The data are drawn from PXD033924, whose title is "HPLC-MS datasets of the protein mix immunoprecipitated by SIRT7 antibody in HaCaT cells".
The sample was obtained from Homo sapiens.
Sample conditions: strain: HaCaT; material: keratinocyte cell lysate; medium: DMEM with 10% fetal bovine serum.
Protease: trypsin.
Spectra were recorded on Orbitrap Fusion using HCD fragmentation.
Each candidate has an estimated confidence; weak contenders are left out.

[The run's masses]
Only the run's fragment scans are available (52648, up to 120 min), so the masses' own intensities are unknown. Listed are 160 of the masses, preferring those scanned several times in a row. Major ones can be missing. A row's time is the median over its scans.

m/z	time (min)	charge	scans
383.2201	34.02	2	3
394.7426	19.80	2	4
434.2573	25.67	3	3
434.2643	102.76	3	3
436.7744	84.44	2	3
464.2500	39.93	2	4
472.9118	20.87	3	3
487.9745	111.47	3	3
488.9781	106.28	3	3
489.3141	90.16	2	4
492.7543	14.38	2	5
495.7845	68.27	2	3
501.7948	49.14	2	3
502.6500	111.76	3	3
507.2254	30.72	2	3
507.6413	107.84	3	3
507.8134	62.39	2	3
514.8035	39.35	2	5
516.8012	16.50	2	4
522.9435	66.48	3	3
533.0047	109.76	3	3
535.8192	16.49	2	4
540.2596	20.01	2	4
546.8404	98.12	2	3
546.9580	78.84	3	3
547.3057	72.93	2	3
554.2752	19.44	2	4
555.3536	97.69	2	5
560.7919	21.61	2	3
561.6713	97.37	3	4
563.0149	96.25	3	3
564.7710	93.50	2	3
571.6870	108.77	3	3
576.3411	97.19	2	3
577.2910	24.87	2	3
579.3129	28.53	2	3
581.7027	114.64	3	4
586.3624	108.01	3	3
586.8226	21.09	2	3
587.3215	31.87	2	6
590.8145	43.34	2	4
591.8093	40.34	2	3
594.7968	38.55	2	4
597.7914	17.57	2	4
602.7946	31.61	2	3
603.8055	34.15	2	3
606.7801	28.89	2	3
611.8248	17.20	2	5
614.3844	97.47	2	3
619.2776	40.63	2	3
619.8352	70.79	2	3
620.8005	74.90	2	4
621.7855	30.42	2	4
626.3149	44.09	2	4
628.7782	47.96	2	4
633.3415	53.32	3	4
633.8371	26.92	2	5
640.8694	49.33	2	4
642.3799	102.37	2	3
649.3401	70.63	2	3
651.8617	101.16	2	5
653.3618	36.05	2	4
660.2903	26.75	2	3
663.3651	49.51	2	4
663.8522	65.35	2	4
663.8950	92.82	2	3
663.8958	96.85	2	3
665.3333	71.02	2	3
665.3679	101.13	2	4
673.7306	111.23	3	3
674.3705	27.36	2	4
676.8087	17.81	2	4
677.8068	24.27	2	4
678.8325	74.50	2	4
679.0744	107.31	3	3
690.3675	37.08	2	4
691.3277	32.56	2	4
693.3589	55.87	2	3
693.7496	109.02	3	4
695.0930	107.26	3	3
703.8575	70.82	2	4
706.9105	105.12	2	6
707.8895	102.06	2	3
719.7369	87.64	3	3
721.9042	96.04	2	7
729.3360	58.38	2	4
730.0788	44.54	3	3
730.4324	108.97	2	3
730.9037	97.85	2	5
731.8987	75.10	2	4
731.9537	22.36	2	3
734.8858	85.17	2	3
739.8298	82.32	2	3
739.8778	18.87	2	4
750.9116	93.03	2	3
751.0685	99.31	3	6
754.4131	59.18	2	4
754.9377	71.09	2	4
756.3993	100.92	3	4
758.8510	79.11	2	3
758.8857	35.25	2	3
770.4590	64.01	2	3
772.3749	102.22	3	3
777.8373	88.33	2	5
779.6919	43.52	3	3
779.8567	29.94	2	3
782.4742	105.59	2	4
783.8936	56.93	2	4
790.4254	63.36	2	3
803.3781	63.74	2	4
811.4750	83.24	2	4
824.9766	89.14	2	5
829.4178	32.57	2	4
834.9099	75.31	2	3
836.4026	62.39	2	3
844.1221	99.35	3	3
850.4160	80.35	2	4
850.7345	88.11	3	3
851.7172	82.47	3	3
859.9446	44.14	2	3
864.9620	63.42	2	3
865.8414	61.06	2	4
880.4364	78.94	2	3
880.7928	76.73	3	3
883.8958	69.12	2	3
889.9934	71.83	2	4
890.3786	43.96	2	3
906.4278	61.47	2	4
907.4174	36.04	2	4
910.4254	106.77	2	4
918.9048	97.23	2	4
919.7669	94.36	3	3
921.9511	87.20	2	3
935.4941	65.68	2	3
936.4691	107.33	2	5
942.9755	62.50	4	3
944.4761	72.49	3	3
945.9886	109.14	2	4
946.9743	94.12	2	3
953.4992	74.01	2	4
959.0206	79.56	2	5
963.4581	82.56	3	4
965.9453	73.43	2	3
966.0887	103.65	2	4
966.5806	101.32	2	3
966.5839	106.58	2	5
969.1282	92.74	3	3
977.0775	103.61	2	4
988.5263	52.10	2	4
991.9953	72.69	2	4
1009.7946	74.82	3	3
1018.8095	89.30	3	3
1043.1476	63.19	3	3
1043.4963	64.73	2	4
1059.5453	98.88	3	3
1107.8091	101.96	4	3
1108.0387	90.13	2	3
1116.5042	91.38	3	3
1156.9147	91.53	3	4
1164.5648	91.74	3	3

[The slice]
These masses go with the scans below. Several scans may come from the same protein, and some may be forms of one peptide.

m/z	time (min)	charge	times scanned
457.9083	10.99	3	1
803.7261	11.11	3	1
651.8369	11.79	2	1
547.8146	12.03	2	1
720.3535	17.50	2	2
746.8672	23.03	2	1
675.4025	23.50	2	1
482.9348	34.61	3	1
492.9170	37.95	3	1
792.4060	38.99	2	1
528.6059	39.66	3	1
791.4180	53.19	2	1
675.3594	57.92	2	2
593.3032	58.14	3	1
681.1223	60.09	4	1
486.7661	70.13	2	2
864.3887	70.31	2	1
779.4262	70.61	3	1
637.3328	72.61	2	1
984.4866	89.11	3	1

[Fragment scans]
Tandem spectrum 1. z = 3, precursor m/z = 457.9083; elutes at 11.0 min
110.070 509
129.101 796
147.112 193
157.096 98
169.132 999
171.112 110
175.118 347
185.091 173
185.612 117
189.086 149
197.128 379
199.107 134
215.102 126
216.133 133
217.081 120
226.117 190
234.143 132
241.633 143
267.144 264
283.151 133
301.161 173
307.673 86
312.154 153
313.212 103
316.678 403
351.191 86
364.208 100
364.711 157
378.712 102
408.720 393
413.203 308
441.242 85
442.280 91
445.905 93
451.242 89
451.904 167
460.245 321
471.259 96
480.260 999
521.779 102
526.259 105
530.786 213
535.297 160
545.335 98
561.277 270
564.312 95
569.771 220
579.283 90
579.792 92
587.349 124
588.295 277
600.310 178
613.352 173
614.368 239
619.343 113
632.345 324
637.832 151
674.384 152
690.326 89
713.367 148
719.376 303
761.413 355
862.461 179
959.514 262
Proposed peptides:
* PVDTPTSSKPQSK [99%]
Interpreted peaks:
y1 147.112
y2 234.143
y5 587.349
y6 674.384
y7 761.413
y8 862.461
y9 959.514
y9²⁺ 480.260
y10²⁺ 530.786
y11²⁺ 588.295
y12²⁺ 637.832
b2 197.128
b3 312.154
b4 413.203
y1-H2O 129.101
y2-H2O 216.133
y4-H2O 441.242
y9-H2O²⁺ 471.259
y10-H2O²⁺ 521.779
b11-NH3²⁺ 561.277
a2 169.132
prec-H2O³⁺ 451.904
internal-TP-CO 171.112
internal-TS 189.086
internal-TP 199.107
internal-VD 215.102
internal-DT 217.081
internal-PQ 226.117

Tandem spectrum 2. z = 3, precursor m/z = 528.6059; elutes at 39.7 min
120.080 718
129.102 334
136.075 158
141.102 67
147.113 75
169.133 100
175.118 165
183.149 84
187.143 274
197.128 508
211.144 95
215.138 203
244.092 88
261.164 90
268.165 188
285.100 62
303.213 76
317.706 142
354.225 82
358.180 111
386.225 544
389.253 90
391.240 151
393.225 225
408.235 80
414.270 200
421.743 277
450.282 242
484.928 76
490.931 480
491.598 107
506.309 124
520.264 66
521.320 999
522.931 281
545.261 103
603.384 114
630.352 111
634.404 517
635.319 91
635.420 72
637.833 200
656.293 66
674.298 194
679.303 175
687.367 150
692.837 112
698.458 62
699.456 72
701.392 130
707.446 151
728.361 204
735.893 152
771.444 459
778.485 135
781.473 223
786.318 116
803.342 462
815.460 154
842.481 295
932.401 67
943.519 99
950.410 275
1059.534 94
Proposed peptides:
* KADTEEEFLAFRK [99%]
Interpreted peaks:
y1 147.113
y2 303.213
y3 450.282
y4 521.320
y4²⁺ 261.164
y5 634.404
y5²⁺ 317.706
y6 781.473
y6²⁺ 391.240
y11²⁺ 692.837
y12²⁺ 728.361
b5 545.261
b6 674.298
b7 803.342
b8 950.410
y1-H2O 129.102
b6-H2O 656.293
b7-NH3 786.318
b8-H2O 932.401
prec-NH3³⁺ 522.931
imm F 120.080

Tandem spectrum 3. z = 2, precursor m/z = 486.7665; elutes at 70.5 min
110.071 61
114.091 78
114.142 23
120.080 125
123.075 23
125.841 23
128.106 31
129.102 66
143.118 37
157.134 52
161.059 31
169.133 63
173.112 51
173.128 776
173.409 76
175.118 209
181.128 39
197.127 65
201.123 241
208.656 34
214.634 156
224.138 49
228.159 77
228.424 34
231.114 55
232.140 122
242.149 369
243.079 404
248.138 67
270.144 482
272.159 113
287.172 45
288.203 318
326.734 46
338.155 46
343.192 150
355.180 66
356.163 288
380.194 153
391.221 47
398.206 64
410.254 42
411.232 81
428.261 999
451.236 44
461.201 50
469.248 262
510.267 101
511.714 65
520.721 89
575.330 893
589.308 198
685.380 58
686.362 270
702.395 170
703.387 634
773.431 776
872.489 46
Proposed peptides:
* TAPQC[+71.0371]LLR [80%]
* other [20%]
Interpreted peaks:
y1 175.118
y2 288.203
y4 575.330
y5 703.387
b3 270.144
b4 398.206
y5-NH3 686.362
b4-H2O 380.194
a3 242.149

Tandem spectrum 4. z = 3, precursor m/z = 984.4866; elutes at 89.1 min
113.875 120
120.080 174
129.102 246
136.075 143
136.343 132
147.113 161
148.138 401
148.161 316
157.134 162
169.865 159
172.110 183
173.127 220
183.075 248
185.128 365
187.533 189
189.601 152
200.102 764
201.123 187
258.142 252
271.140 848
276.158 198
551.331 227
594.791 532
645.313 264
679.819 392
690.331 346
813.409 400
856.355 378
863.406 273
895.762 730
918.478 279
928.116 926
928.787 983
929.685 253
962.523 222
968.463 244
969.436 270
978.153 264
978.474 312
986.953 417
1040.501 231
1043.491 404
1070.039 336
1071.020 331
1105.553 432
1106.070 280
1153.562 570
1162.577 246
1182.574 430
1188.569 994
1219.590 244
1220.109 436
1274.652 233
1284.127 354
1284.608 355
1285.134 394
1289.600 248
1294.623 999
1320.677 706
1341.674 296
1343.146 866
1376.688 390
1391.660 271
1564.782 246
Proposed peptides:
* AQALEDLAGFKELFQTPGTDKPTTDEK via the M+1 peak [25%]
* AQALEDLAGFKELFQ(deam)TPGTDKPTTDEK [10%]
* other [65%]
Interpreted peaks, taking the likeliest candidate:
y1 147.113
y2 276.158
y6 690.331
y11 1188.569
y11²⁺ 594.791
y12²⁺ 645.313
y19²⁺ 1070.039
y20²⁺ 1105.553
y22²⁺ 1219.590
y23²⁺ 1284.127
b2 200.102
b3 271.140
y1-H2O 129.102
y2-H2O 258.142
b2-NH3 183.075
a2 172.110
prec-H2O³⁺ 978.153
prec-NH3³⁺ 978.474
imm F 120.080

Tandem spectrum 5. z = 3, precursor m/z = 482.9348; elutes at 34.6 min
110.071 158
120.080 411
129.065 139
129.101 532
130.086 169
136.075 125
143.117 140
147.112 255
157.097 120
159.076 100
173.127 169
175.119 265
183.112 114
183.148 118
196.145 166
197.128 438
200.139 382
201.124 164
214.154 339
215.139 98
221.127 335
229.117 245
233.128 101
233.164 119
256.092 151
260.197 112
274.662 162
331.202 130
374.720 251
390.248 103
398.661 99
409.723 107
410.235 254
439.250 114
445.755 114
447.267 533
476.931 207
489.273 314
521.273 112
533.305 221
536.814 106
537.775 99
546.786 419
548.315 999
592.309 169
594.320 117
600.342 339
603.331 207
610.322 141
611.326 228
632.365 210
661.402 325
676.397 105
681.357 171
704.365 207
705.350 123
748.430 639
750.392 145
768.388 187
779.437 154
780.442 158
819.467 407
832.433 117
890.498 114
Proposed peptides:
* QILDSAASLTGSKR [99%]
Interpreted peaks:
y1 175.119
y3 390.248
y4 447.267
y5 548.315
y5²⁺ 274.662
y6 661.402
y6²⁺ 331.202
y7 748.430
y7²⁺ 374.720
y8 819.467
y8²⁺ 410.235
y9 890.498
y9²⁺ 445.755
y10²⁺ 489.273
y11²⁺ 546.786
y12²⁺ 603.331
y11-H2O²⁺ 537.775
y12-H2O²⁺ 594.320
b6-H2O 610.322
b7-H2O 681.357
b8-H2O 768.388
a2 214.154
prec-H2O³⁺ 476.931
internal-SA 159.076
internal-SL-CO 173.127
internal-SL-H2O 183.112
internal-LT-H2O 197.128
internal-SL 201.124
internal-LT 215.139
internal-LD 229.117

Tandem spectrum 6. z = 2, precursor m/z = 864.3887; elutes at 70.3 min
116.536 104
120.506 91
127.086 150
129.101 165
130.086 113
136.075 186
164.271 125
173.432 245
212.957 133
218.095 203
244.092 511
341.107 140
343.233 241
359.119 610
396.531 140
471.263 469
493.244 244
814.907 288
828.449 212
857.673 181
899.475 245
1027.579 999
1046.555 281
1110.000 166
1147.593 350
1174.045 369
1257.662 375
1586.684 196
Proposed peptides: unknown

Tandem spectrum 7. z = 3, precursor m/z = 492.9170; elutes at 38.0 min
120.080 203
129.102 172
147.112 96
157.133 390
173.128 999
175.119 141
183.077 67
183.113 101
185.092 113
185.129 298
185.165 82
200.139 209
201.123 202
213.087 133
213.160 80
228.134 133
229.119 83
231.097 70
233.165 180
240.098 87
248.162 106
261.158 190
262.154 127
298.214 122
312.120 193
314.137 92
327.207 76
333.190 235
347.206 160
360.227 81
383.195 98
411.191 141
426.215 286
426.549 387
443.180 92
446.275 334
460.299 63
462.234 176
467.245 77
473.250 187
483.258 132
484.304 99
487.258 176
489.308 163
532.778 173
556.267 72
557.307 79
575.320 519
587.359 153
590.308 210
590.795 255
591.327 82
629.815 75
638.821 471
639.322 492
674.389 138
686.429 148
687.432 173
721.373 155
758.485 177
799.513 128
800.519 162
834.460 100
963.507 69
Proposed peptides:
* SLPDTELMKDTAR [99%]
Interpreted peaks:
y1 175.119
y3 347.206
y4 462.234
y6 721.373
y7 834.460
y8 963.507
y9²⁺ 532.778
y11²⁺ 638.821
y11³⁺ 426.215
b2 201.123
y8-H2O²⁺ 473.250
y11-H2O²⁺ 629.815
b2-H2O 183.113
a2 173.128
internal-PDT 314.137
internal-PDTE 443.180
internal-PDTEL 556.267
y11³⁺ 13C 426.549
y11²⁺ 13C 639.322

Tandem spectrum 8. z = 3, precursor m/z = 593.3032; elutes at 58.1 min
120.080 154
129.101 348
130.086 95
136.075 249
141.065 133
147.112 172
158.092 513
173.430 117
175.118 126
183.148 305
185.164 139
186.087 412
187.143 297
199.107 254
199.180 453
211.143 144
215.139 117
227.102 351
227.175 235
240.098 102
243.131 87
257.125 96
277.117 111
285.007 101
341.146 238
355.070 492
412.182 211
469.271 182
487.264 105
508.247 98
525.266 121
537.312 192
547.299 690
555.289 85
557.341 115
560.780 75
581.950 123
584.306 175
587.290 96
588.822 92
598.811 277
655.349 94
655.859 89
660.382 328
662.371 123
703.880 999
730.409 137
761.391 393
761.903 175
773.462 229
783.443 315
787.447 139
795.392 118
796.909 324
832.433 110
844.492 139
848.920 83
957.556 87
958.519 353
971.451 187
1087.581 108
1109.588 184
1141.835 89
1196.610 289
Proposed peptides:
* NAADPISGDFKEISSVK [99%]
Interpreted peaks:
y1 147.112
y6 662.371
y8²⁺ 469.271
y10 1109.588
y10²⁺ 555.289
y11 1196.610
y11²⁺ 598.811
y12²⁺ 655.349
y13²⁺ 703.880
y14²⁺ 761.391
y15²⁺ 796.909
y16²⁺ 832.433
b2 186.087
b3 257.125
y1-H2O 129.101
y1-NH3 130.086
b3-NH3 240.098
a2 158.092
prec-H2O³⁺ 587.290
imm F 120.080

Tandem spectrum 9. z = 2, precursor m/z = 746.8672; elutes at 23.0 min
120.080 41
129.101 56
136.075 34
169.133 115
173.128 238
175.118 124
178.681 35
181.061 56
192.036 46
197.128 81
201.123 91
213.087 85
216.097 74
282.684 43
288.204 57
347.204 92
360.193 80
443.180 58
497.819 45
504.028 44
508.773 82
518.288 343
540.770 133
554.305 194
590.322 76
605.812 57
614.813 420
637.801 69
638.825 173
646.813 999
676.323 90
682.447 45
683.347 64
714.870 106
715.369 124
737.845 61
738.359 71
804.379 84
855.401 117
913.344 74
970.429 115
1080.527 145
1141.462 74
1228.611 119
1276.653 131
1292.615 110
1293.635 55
Compared with scan 7, this peptide measures about 15.99 Da heavier. The peaks in common include scan 7's b2, y1 and y3. Shifted by that mass, divided by the ion's charge: scan 7's y9²⁺ to 540.770, y11²⁺ to 646.813.
Proposed peptides:
* SLPDTELM(ox)KDTAR [90%]
Interpreted peaks:
y1 175.118
y3 347.204
y5 590.322
y9 1080.527
y9²⁺ 540.770
y11 1292.615
y11²⁺ 646.813
b2 201.123
y9-CH4SO²⁺ 508.773
y11-CH4SO 1228.611
y11-CH4SO²⁺ 614.813
y11-H2O²⁺ 637.801
a2 173.128
prec-CH4SO²⁺ 714.870
prec-NH3²⁺ 738.359
internal-PDTE 443.180
prec-CH4SO²⁺ 13C 715.369

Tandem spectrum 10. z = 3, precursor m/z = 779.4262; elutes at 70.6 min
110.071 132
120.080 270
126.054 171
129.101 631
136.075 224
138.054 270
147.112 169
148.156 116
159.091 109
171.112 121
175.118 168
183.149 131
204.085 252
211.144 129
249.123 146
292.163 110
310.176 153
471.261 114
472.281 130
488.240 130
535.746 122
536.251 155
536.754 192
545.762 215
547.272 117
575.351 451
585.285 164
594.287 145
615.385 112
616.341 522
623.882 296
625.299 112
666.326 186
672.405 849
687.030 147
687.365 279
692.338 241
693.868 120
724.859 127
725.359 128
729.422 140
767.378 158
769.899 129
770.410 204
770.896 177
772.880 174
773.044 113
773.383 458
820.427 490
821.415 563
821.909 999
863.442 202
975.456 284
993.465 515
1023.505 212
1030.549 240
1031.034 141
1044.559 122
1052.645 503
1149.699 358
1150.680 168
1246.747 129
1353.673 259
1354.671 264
Proposed peptides:
* SPSDPSHVSVPPPPLLLPAATTR [90%]
Interpreted peaks:
y1 175.118
y6 616.341
y7 729.422
y10 1052.645
y11 1149.699
y11²⁺ 575.351
y12 1246.747
y12²⁺ 623.882
y13²⁺ 672.405
b10 993.465
b11²⁺ 545.762
b12²⁺ 594.287
b10-H2O 975.456
b11-H2O²⁺ 536.754
b12-H2O²⁺ 585.285
internal-PPP 292.163
internal-PPPPLL 615.385
imm H 110.071

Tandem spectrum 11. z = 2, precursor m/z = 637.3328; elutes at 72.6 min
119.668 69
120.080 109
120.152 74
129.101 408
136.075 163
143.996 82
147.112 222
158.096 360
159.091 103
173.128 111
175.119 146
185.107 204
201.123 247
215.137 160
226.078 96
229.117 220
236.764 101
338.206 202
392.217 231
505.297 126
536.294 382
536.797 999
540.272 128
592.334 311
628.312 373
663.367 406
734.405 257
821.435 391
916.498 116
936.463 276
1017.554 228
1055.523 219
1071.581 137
Proposed peptides:
* (pyro)-QILDSAASLTGSK [99%]
Interpreted peaks:
y1 147.112
y4 392.217
y5 505.297
y6 592.334
y7 663.367
y8 734.405
y9 821.435
y10 936.463
b3 338.206
b5 540.272
y1-H2O 129.101

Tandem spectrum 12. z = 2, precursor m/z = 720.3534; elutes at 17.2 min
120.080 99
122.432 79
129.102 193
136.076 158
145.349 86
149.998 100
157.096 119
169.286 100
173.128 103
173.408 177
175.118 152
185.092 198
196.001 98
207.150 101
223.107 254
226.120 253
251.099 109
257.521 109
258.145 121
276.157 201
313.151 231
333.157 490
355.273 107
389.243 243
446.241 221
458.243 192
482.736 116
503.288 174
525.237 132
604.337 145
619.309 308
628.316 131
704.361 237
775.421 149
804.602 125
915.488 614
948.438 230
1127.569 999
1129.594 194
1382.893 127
Proposed peptides:
* SPQPDPVDTPASTK [90%]
Interpreted peaks:
y5 503.288
y6 604.337
y9 915.488
y9²⁺ 458.243
y11 1127.569
y12²⁺ 628.316
b2 185.092
b3 313.151
b5 525.237
y1-H2O 129.102
y12-H2O²⁺ 619.309
a2 157.096
internal-PQ 226.120

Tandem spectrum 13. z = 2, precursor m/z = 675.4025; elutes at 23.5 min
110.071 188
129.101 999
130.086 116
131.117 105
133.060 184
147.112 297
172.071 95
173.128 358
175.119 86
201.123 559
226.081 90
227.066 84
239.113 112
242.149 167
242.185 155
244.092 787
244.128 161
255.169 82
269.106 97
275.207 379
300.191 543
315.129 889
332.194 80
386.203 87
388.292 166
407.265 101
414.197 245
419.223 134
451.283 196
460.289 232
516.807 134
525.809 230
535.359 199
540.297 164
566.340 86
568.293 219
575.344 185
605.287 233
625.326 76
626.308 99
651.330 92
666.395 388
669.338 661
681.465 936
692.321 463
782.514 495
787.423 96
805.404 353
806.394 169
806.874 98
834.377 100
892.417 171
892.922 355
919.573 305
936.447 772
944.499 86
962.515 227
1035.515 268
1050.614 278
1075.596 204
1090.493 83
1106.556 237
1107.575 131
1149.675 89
Proposed peptides:
* SLVMHTPPVLKK [99%]
Interpreted peaks:
y1 147.112
y2 275.207
y3 388.292
y6 681.465
y7 782.514
y8 919.573
y8²⁺ 460.289
y9 1050.614
y9²⁺ 525.809
y10 1149.675
y10²⁺ 575.344
b2 201.123
b3 300.191
b5 568.293
b6 669.338
b9 962.515
b10 1075.596
y1-H2O 129.101
y1-NH3 130.086
y8-H2O²⁺ 451.283
y9-H2O²⁺ 516.807
y10-H2O²⁺ 566.340
b6-H2O 651.330
b9-H2O 944.499
a2 173.128
a5 540.297
prec-H2O²⁺ 666.395
internal-HT 239.113
internal-LK 242.185
internal-MH 269.106
internal-PPVL 407.265
internal-PPVLK 535.359
imm H 110.071

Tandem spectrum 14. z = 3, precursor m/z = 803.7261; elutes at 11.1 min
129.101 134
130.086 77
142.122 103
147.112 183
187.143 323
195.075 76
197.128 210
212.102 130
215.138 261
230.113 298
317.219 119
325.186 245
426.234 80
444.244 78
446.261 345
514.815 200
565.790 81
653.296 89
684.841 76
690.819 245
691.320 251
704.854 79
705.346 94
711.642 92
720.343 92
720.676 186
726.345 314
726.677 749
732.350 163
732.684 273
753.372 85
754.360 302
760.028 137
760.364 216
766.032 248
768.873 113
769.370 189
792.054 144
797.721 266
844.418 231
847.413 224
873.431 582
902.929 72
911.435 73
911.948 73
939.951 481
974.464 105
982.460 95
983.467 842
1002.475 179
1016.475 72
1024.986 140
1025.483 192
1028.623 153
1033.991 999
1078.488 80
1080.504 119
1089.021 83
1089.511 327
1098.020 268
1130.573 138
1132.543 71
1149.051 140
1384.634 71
Proposed peptides:
* LTQTSGQSTHTHKEPASGDEGIK [99%]
Interpreted peaks:
y1 147.112
y3 317.219
y4 446.261
y7 705.346
y9 873.431
y10 1002.475
y11 1130.573
y11²⁺ 565.790
y13²⁺ 684.841
y14²⁺ 753.372
y16²⁺ 847.413
y17²⁺ 911.435
y18²⁺ 939.951
y19²⁺ 983.467
y20²⁺ 1033.991
y21²⁺ 1098.020
y21³⁺ 732.350
y22³⁺ 766.032
b2 215.138
b4 444.244
b14²⁺ 768.873
b19²⁺ 982.460
y1-H2O 129.101
y1-NH3 130.086
y17-NH3²⁺ 902.929
y19-H2O²⁺ 974.464
y20-H2O²⁺ 1024.986
y20-NH3²⁺ 1025.483
y21-H2O²⁺ 1089.021
y21-NH3²⁺ 1089.511
b2-H2O 197.128
b3-H2O 325.186
b4-H2O 426.234
b14-NH3²⁺ 760.364
a2 187.143
prec-H2O³⁺ 797.721
internal-TQ-H2O 212.102
internal-TQ 230.113
y21³⁺ 13C 732.684
b14²⁺ 13C 769.370

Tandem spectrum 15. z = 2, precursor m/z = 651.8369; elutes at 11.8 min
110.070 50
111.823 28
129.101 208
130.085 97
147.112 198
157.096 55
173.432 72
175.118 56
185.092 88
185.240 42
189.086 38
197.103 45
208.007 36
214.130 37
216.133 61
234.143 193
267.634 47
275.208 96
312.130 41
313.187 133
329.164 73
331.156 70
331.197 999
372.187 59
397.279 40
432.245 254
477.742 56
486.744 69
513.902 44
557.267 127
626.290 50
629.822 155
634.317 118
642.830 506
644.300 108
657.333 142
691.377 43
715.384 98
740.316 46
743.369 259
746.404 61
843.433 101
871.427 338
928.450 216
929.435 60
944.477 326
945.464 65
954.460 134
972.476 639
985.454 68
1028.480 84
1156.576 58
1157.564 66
Proposed peptides:
* GRDVESVQTPSK [99%]
Interpreted peaks:
y1 147.112
y2 234.143
y3 331.197
y4 432.245
y7 746.404
b2 214.130
b5 557.267
b6 644.300
b7 743.369
b7²⁺ 372.187
b8 871.427
b9 972.476
b9²⁺ 486.744
y1-H2O 129.101
y1-NH3 130.085
y2-H2O 216.133
y3-H2O 313.187
b2-NH3 197.103
b3-NH3 312.130
b6-H2O 626.290
b9-H2O 954.460
a8 843.433
a9 944.477
prec-H2O²⁺ 642.830
internal-PS-CO 157.096
internal-PS 185.092

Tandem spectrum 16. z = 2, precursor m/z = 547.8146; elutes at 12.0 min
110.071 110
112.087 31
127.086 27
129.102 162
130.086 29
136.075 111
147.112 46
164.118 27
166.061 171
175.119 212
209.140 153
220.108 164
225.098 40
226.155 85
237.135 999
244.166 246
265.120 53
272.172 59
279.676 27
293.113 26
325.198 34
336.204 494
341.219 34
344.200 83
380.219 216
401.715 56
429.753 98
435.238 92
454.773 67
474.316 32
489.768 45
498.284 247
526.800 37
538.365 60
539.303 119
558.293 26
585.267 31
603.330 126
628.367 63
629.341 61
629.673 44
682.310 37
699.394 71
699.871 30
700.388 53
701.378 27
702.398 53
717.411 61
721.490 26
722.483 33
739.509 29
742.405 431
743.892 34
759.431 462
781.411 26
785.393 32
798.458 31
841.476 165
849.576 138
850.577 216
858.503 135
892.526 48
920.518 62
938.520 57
Proposed peptides:
* VHVPARPYR [99%]
Interpreted peaks:
y1 175.119
y3 435.238
y6 759.431
y6²⁺ 380.219
y7 858.503
y7²⁺ 429.753
y8²⁺ 498.284
b2 237.135
b3 336.204
b8 920.518
y6-NH3 742.405
y7-NH3 841.476
y8-NH3²⁺ 489.768
a2 209.140
a8 892.526
prec-NH3²⁺ 539.303
internal-PAR 325.198
imm H 110.071
imm R-NH3 112.087
imm Y 136.075

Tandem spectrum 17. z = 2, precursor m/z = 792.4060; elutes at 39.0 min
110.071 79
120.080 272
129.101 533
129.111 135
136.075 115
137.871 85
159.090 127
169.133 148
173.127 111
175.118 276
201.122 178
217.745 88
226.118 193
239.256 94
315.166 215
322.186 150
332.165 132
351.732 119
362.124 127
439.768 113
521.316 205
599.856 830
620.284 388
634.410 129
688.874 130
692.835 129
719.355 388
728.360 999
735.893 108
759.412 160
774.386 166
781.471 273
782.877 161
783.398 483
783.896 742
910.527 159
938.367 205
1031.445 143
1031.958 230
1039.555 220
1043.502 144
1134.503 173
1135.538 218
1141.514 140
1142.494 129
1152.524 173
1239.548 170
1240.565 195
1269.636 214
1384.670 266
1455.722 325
Same neutral mass as scan 2, at another charge. Recurring here: scan 2's y4, y5, y6, y11²⁺ and y12²⁺.
Proposed peptides:
* KADTEEEFLAFRK [99%]
Interpreted peaks:
y4 521.316
y5 634.410
y6 781.471
y7 910.527
y8 1039.555
y10 1269.636
y11 1384.670
y11²⁺ 692.835
y12 1455.722
y12²⁺ 728.360
b3 315.166
b12²⁺ 719.355
y1-H2O 129.101
prec-H2O²⁺ 783.398
prec-NH3²⁺ 783.896
imm F 120.080

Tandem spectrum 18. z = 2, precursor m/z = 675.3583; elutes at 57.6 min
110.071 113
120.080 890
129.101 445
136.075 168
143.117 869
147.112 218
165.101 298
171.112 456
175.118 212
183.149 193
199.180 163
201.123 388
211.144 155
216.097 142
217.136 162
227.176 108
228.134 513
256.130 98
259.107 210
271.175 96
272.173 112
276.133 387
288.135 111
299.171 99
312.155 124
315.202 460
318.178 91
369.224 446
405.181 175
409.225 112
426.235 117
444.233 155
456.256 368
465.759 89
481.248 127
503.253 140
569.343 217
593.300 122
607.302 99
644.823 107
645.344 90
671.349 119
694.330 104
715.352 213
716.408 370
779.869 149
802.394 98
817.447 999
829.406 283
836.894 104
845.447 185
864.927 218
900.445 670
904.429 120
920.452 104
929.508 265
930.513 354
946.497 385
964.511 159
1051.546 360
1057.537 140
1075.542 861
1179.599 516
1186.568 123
Proposed peptides:
* AVGASFPLYEPAK [99%]
Interpreted peaks:
y1 147.112
y3 315.202
y5 607.302
y7 817.447
y7²⁺ 409.225
y8 964.511
y9 1051.546
y11 1179.599
b2 171.112
b3 228.134
b4 299.171
y1-H2O 129.101
y2-NH3 201.123
y4-H2O 426.235
y8-H2O 946.497
a2 143.117
a4 271.175
internal-PL-CO 183.149
internal-PL 211.144
internal-GAS 216.097
imm F 120.080
imm Y 136.075
Apparently also in the isolation window: FQETEFLSPPR [z=2] - y1 175.118, y2 272.173, b2 276.133, y3 369.224, y4 456.256, y5 569.343, y6 716.408, y7 845.447, y9 1075.542

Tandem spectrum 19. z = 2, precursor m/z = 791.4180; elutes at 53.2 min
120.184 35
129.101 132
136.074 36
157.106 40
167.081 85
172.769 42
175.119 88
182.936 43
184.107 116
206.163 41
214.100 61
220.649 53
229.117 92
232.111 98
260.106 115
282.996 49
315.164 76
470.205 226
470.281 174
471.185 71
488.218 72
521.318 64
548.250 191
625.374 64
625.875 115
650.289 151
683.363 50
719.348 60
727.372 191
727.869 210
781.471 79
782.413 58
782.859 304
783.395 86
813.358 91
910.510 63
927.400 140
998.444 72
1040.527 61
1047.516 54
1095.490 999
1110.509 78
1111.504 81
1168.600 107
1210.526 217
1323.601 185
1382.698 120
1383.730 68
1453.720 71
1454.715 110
Proposed peptides:
* KADVEEEFLAFRK [90%]
Interpreted peaks:
y4 521.318
y6 781.471
y7 910.510
y9 1168.600
y11 1382.698
y12 1453.720
y12²⁺ 727.372
b3 315.164
y1-H2O 129.101
prec-H2O²⁺ 782.413
y12²⁺ 13C 727.869
y12 13C 1454.715
Apparently also in the isolation window: QMLDPANYGTGMER [z=2] - y1 175.119, b2 260.106, b4 488.218, y6 650.289, y7 813.358, y8 927.400, y10 1095.490, y12 1323.601

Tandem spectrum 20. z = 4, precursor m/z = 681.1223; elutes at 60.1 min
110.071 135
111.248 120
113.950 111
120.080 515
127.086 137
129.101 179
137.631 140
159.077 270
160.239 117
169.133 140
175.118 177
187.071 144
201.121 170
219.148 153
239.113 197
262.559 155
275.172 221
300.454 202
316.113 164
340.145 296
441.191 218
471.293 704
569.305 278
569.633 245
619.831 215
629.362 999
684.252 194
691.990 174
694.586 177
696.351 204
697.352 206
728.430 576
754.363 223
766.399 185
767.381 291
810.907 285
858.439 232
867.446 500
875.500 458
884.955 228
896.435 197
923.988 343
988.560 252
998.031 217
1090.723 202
Proposed peptides:
* AMHTPKPSVGEEKDIIIFVGTPVQK [90%]
Interpreted peaks:
y2 275.172
y4 471.293
y6 629.362
y7 728.430
y8 875.500
b3 340.145
b4 441.191
b14²⁺ 754.363
b15²⁺ 810.907
b16²⁺ 867.446
b17²⁺ 923.988
y1-H2O 129.101
b16-H2O²⁺ 858.439
internal-GT 159.077
internal-GE 187.071
internal-HT 239.113
internal-GEE 316.113
imm H 110.071
imm F 120.080

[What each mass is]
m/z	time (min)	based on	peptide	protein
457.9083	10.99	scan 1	PVDTPTSSKPQSK	MKI67
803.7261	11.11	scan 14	LTQTSGQSTHTHKEPASGDEGIK	MKI67
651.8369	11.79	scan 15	GRDVESVQTPSK	MKI67
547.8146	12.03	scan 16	VHVPARPYR	MKI67
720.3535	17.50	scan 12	SPQPDPVDTPASTK	MKI67
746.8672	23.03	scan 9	SLPDTELM(ox)KDTAR	MKI67
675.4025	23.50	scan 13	SLVMHTPPVLKK	MKI67
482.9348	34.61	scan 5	QILDSAASLTGSKR	MKI67
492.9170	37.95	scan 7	SLPDTELMKDTAR	MKI67
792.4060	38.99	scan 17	KADTEEEFLAFRK	MKI67
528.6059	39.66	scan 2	KADTEEEFLAFRK	MKI67
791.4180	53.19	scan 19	KADVEEEFLAFRK	MKI67
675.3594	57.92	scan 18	AVGASFPLYEPAK	MKI67
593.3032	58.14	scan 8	NAADPISGDFKEISSVK	MKI67
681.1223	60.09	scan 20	AMHTPKPSVGEEKDIIIFVGTPVQK	MKI67
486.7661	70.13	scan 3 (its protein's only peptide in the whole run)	TAPQC[+71.0371]LLR (uncertain)	UBE2Z, if the peptide is right (rests on one peptide)
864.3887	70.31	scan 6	unknown	-
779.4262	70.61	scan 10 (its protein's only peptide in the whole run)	SPSDPSHVSVPPPPLLLPAATTR	PHC3 (rests on one peptide)
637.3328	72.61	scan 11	(pyro)-QILDSAASLTGSK	MKI67
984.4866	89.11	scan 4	AQALEDLAGFKELFQTPGTDKPTTDEK via the M+1 peak (only a guess)	MKI67, if the peptide is right

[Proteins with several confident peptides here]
- Scans 1, 2, 5, 7, 8, 9, 11, 12, 13, 14, 15, 16, 17, 18, 19 and 20: 14 peptides of Proliferation marker protein Ki-67 (MKI67, P46013). These scans cover residues 194-210, 320-344, 538-549, 727-735, 969-981, 1295-1319, 1500-1512, 1682-1695, 1761-1773, 1883-1895, 2344-2357 and 2622-2644 of its 3256 residues. Scan 4 may belong here too.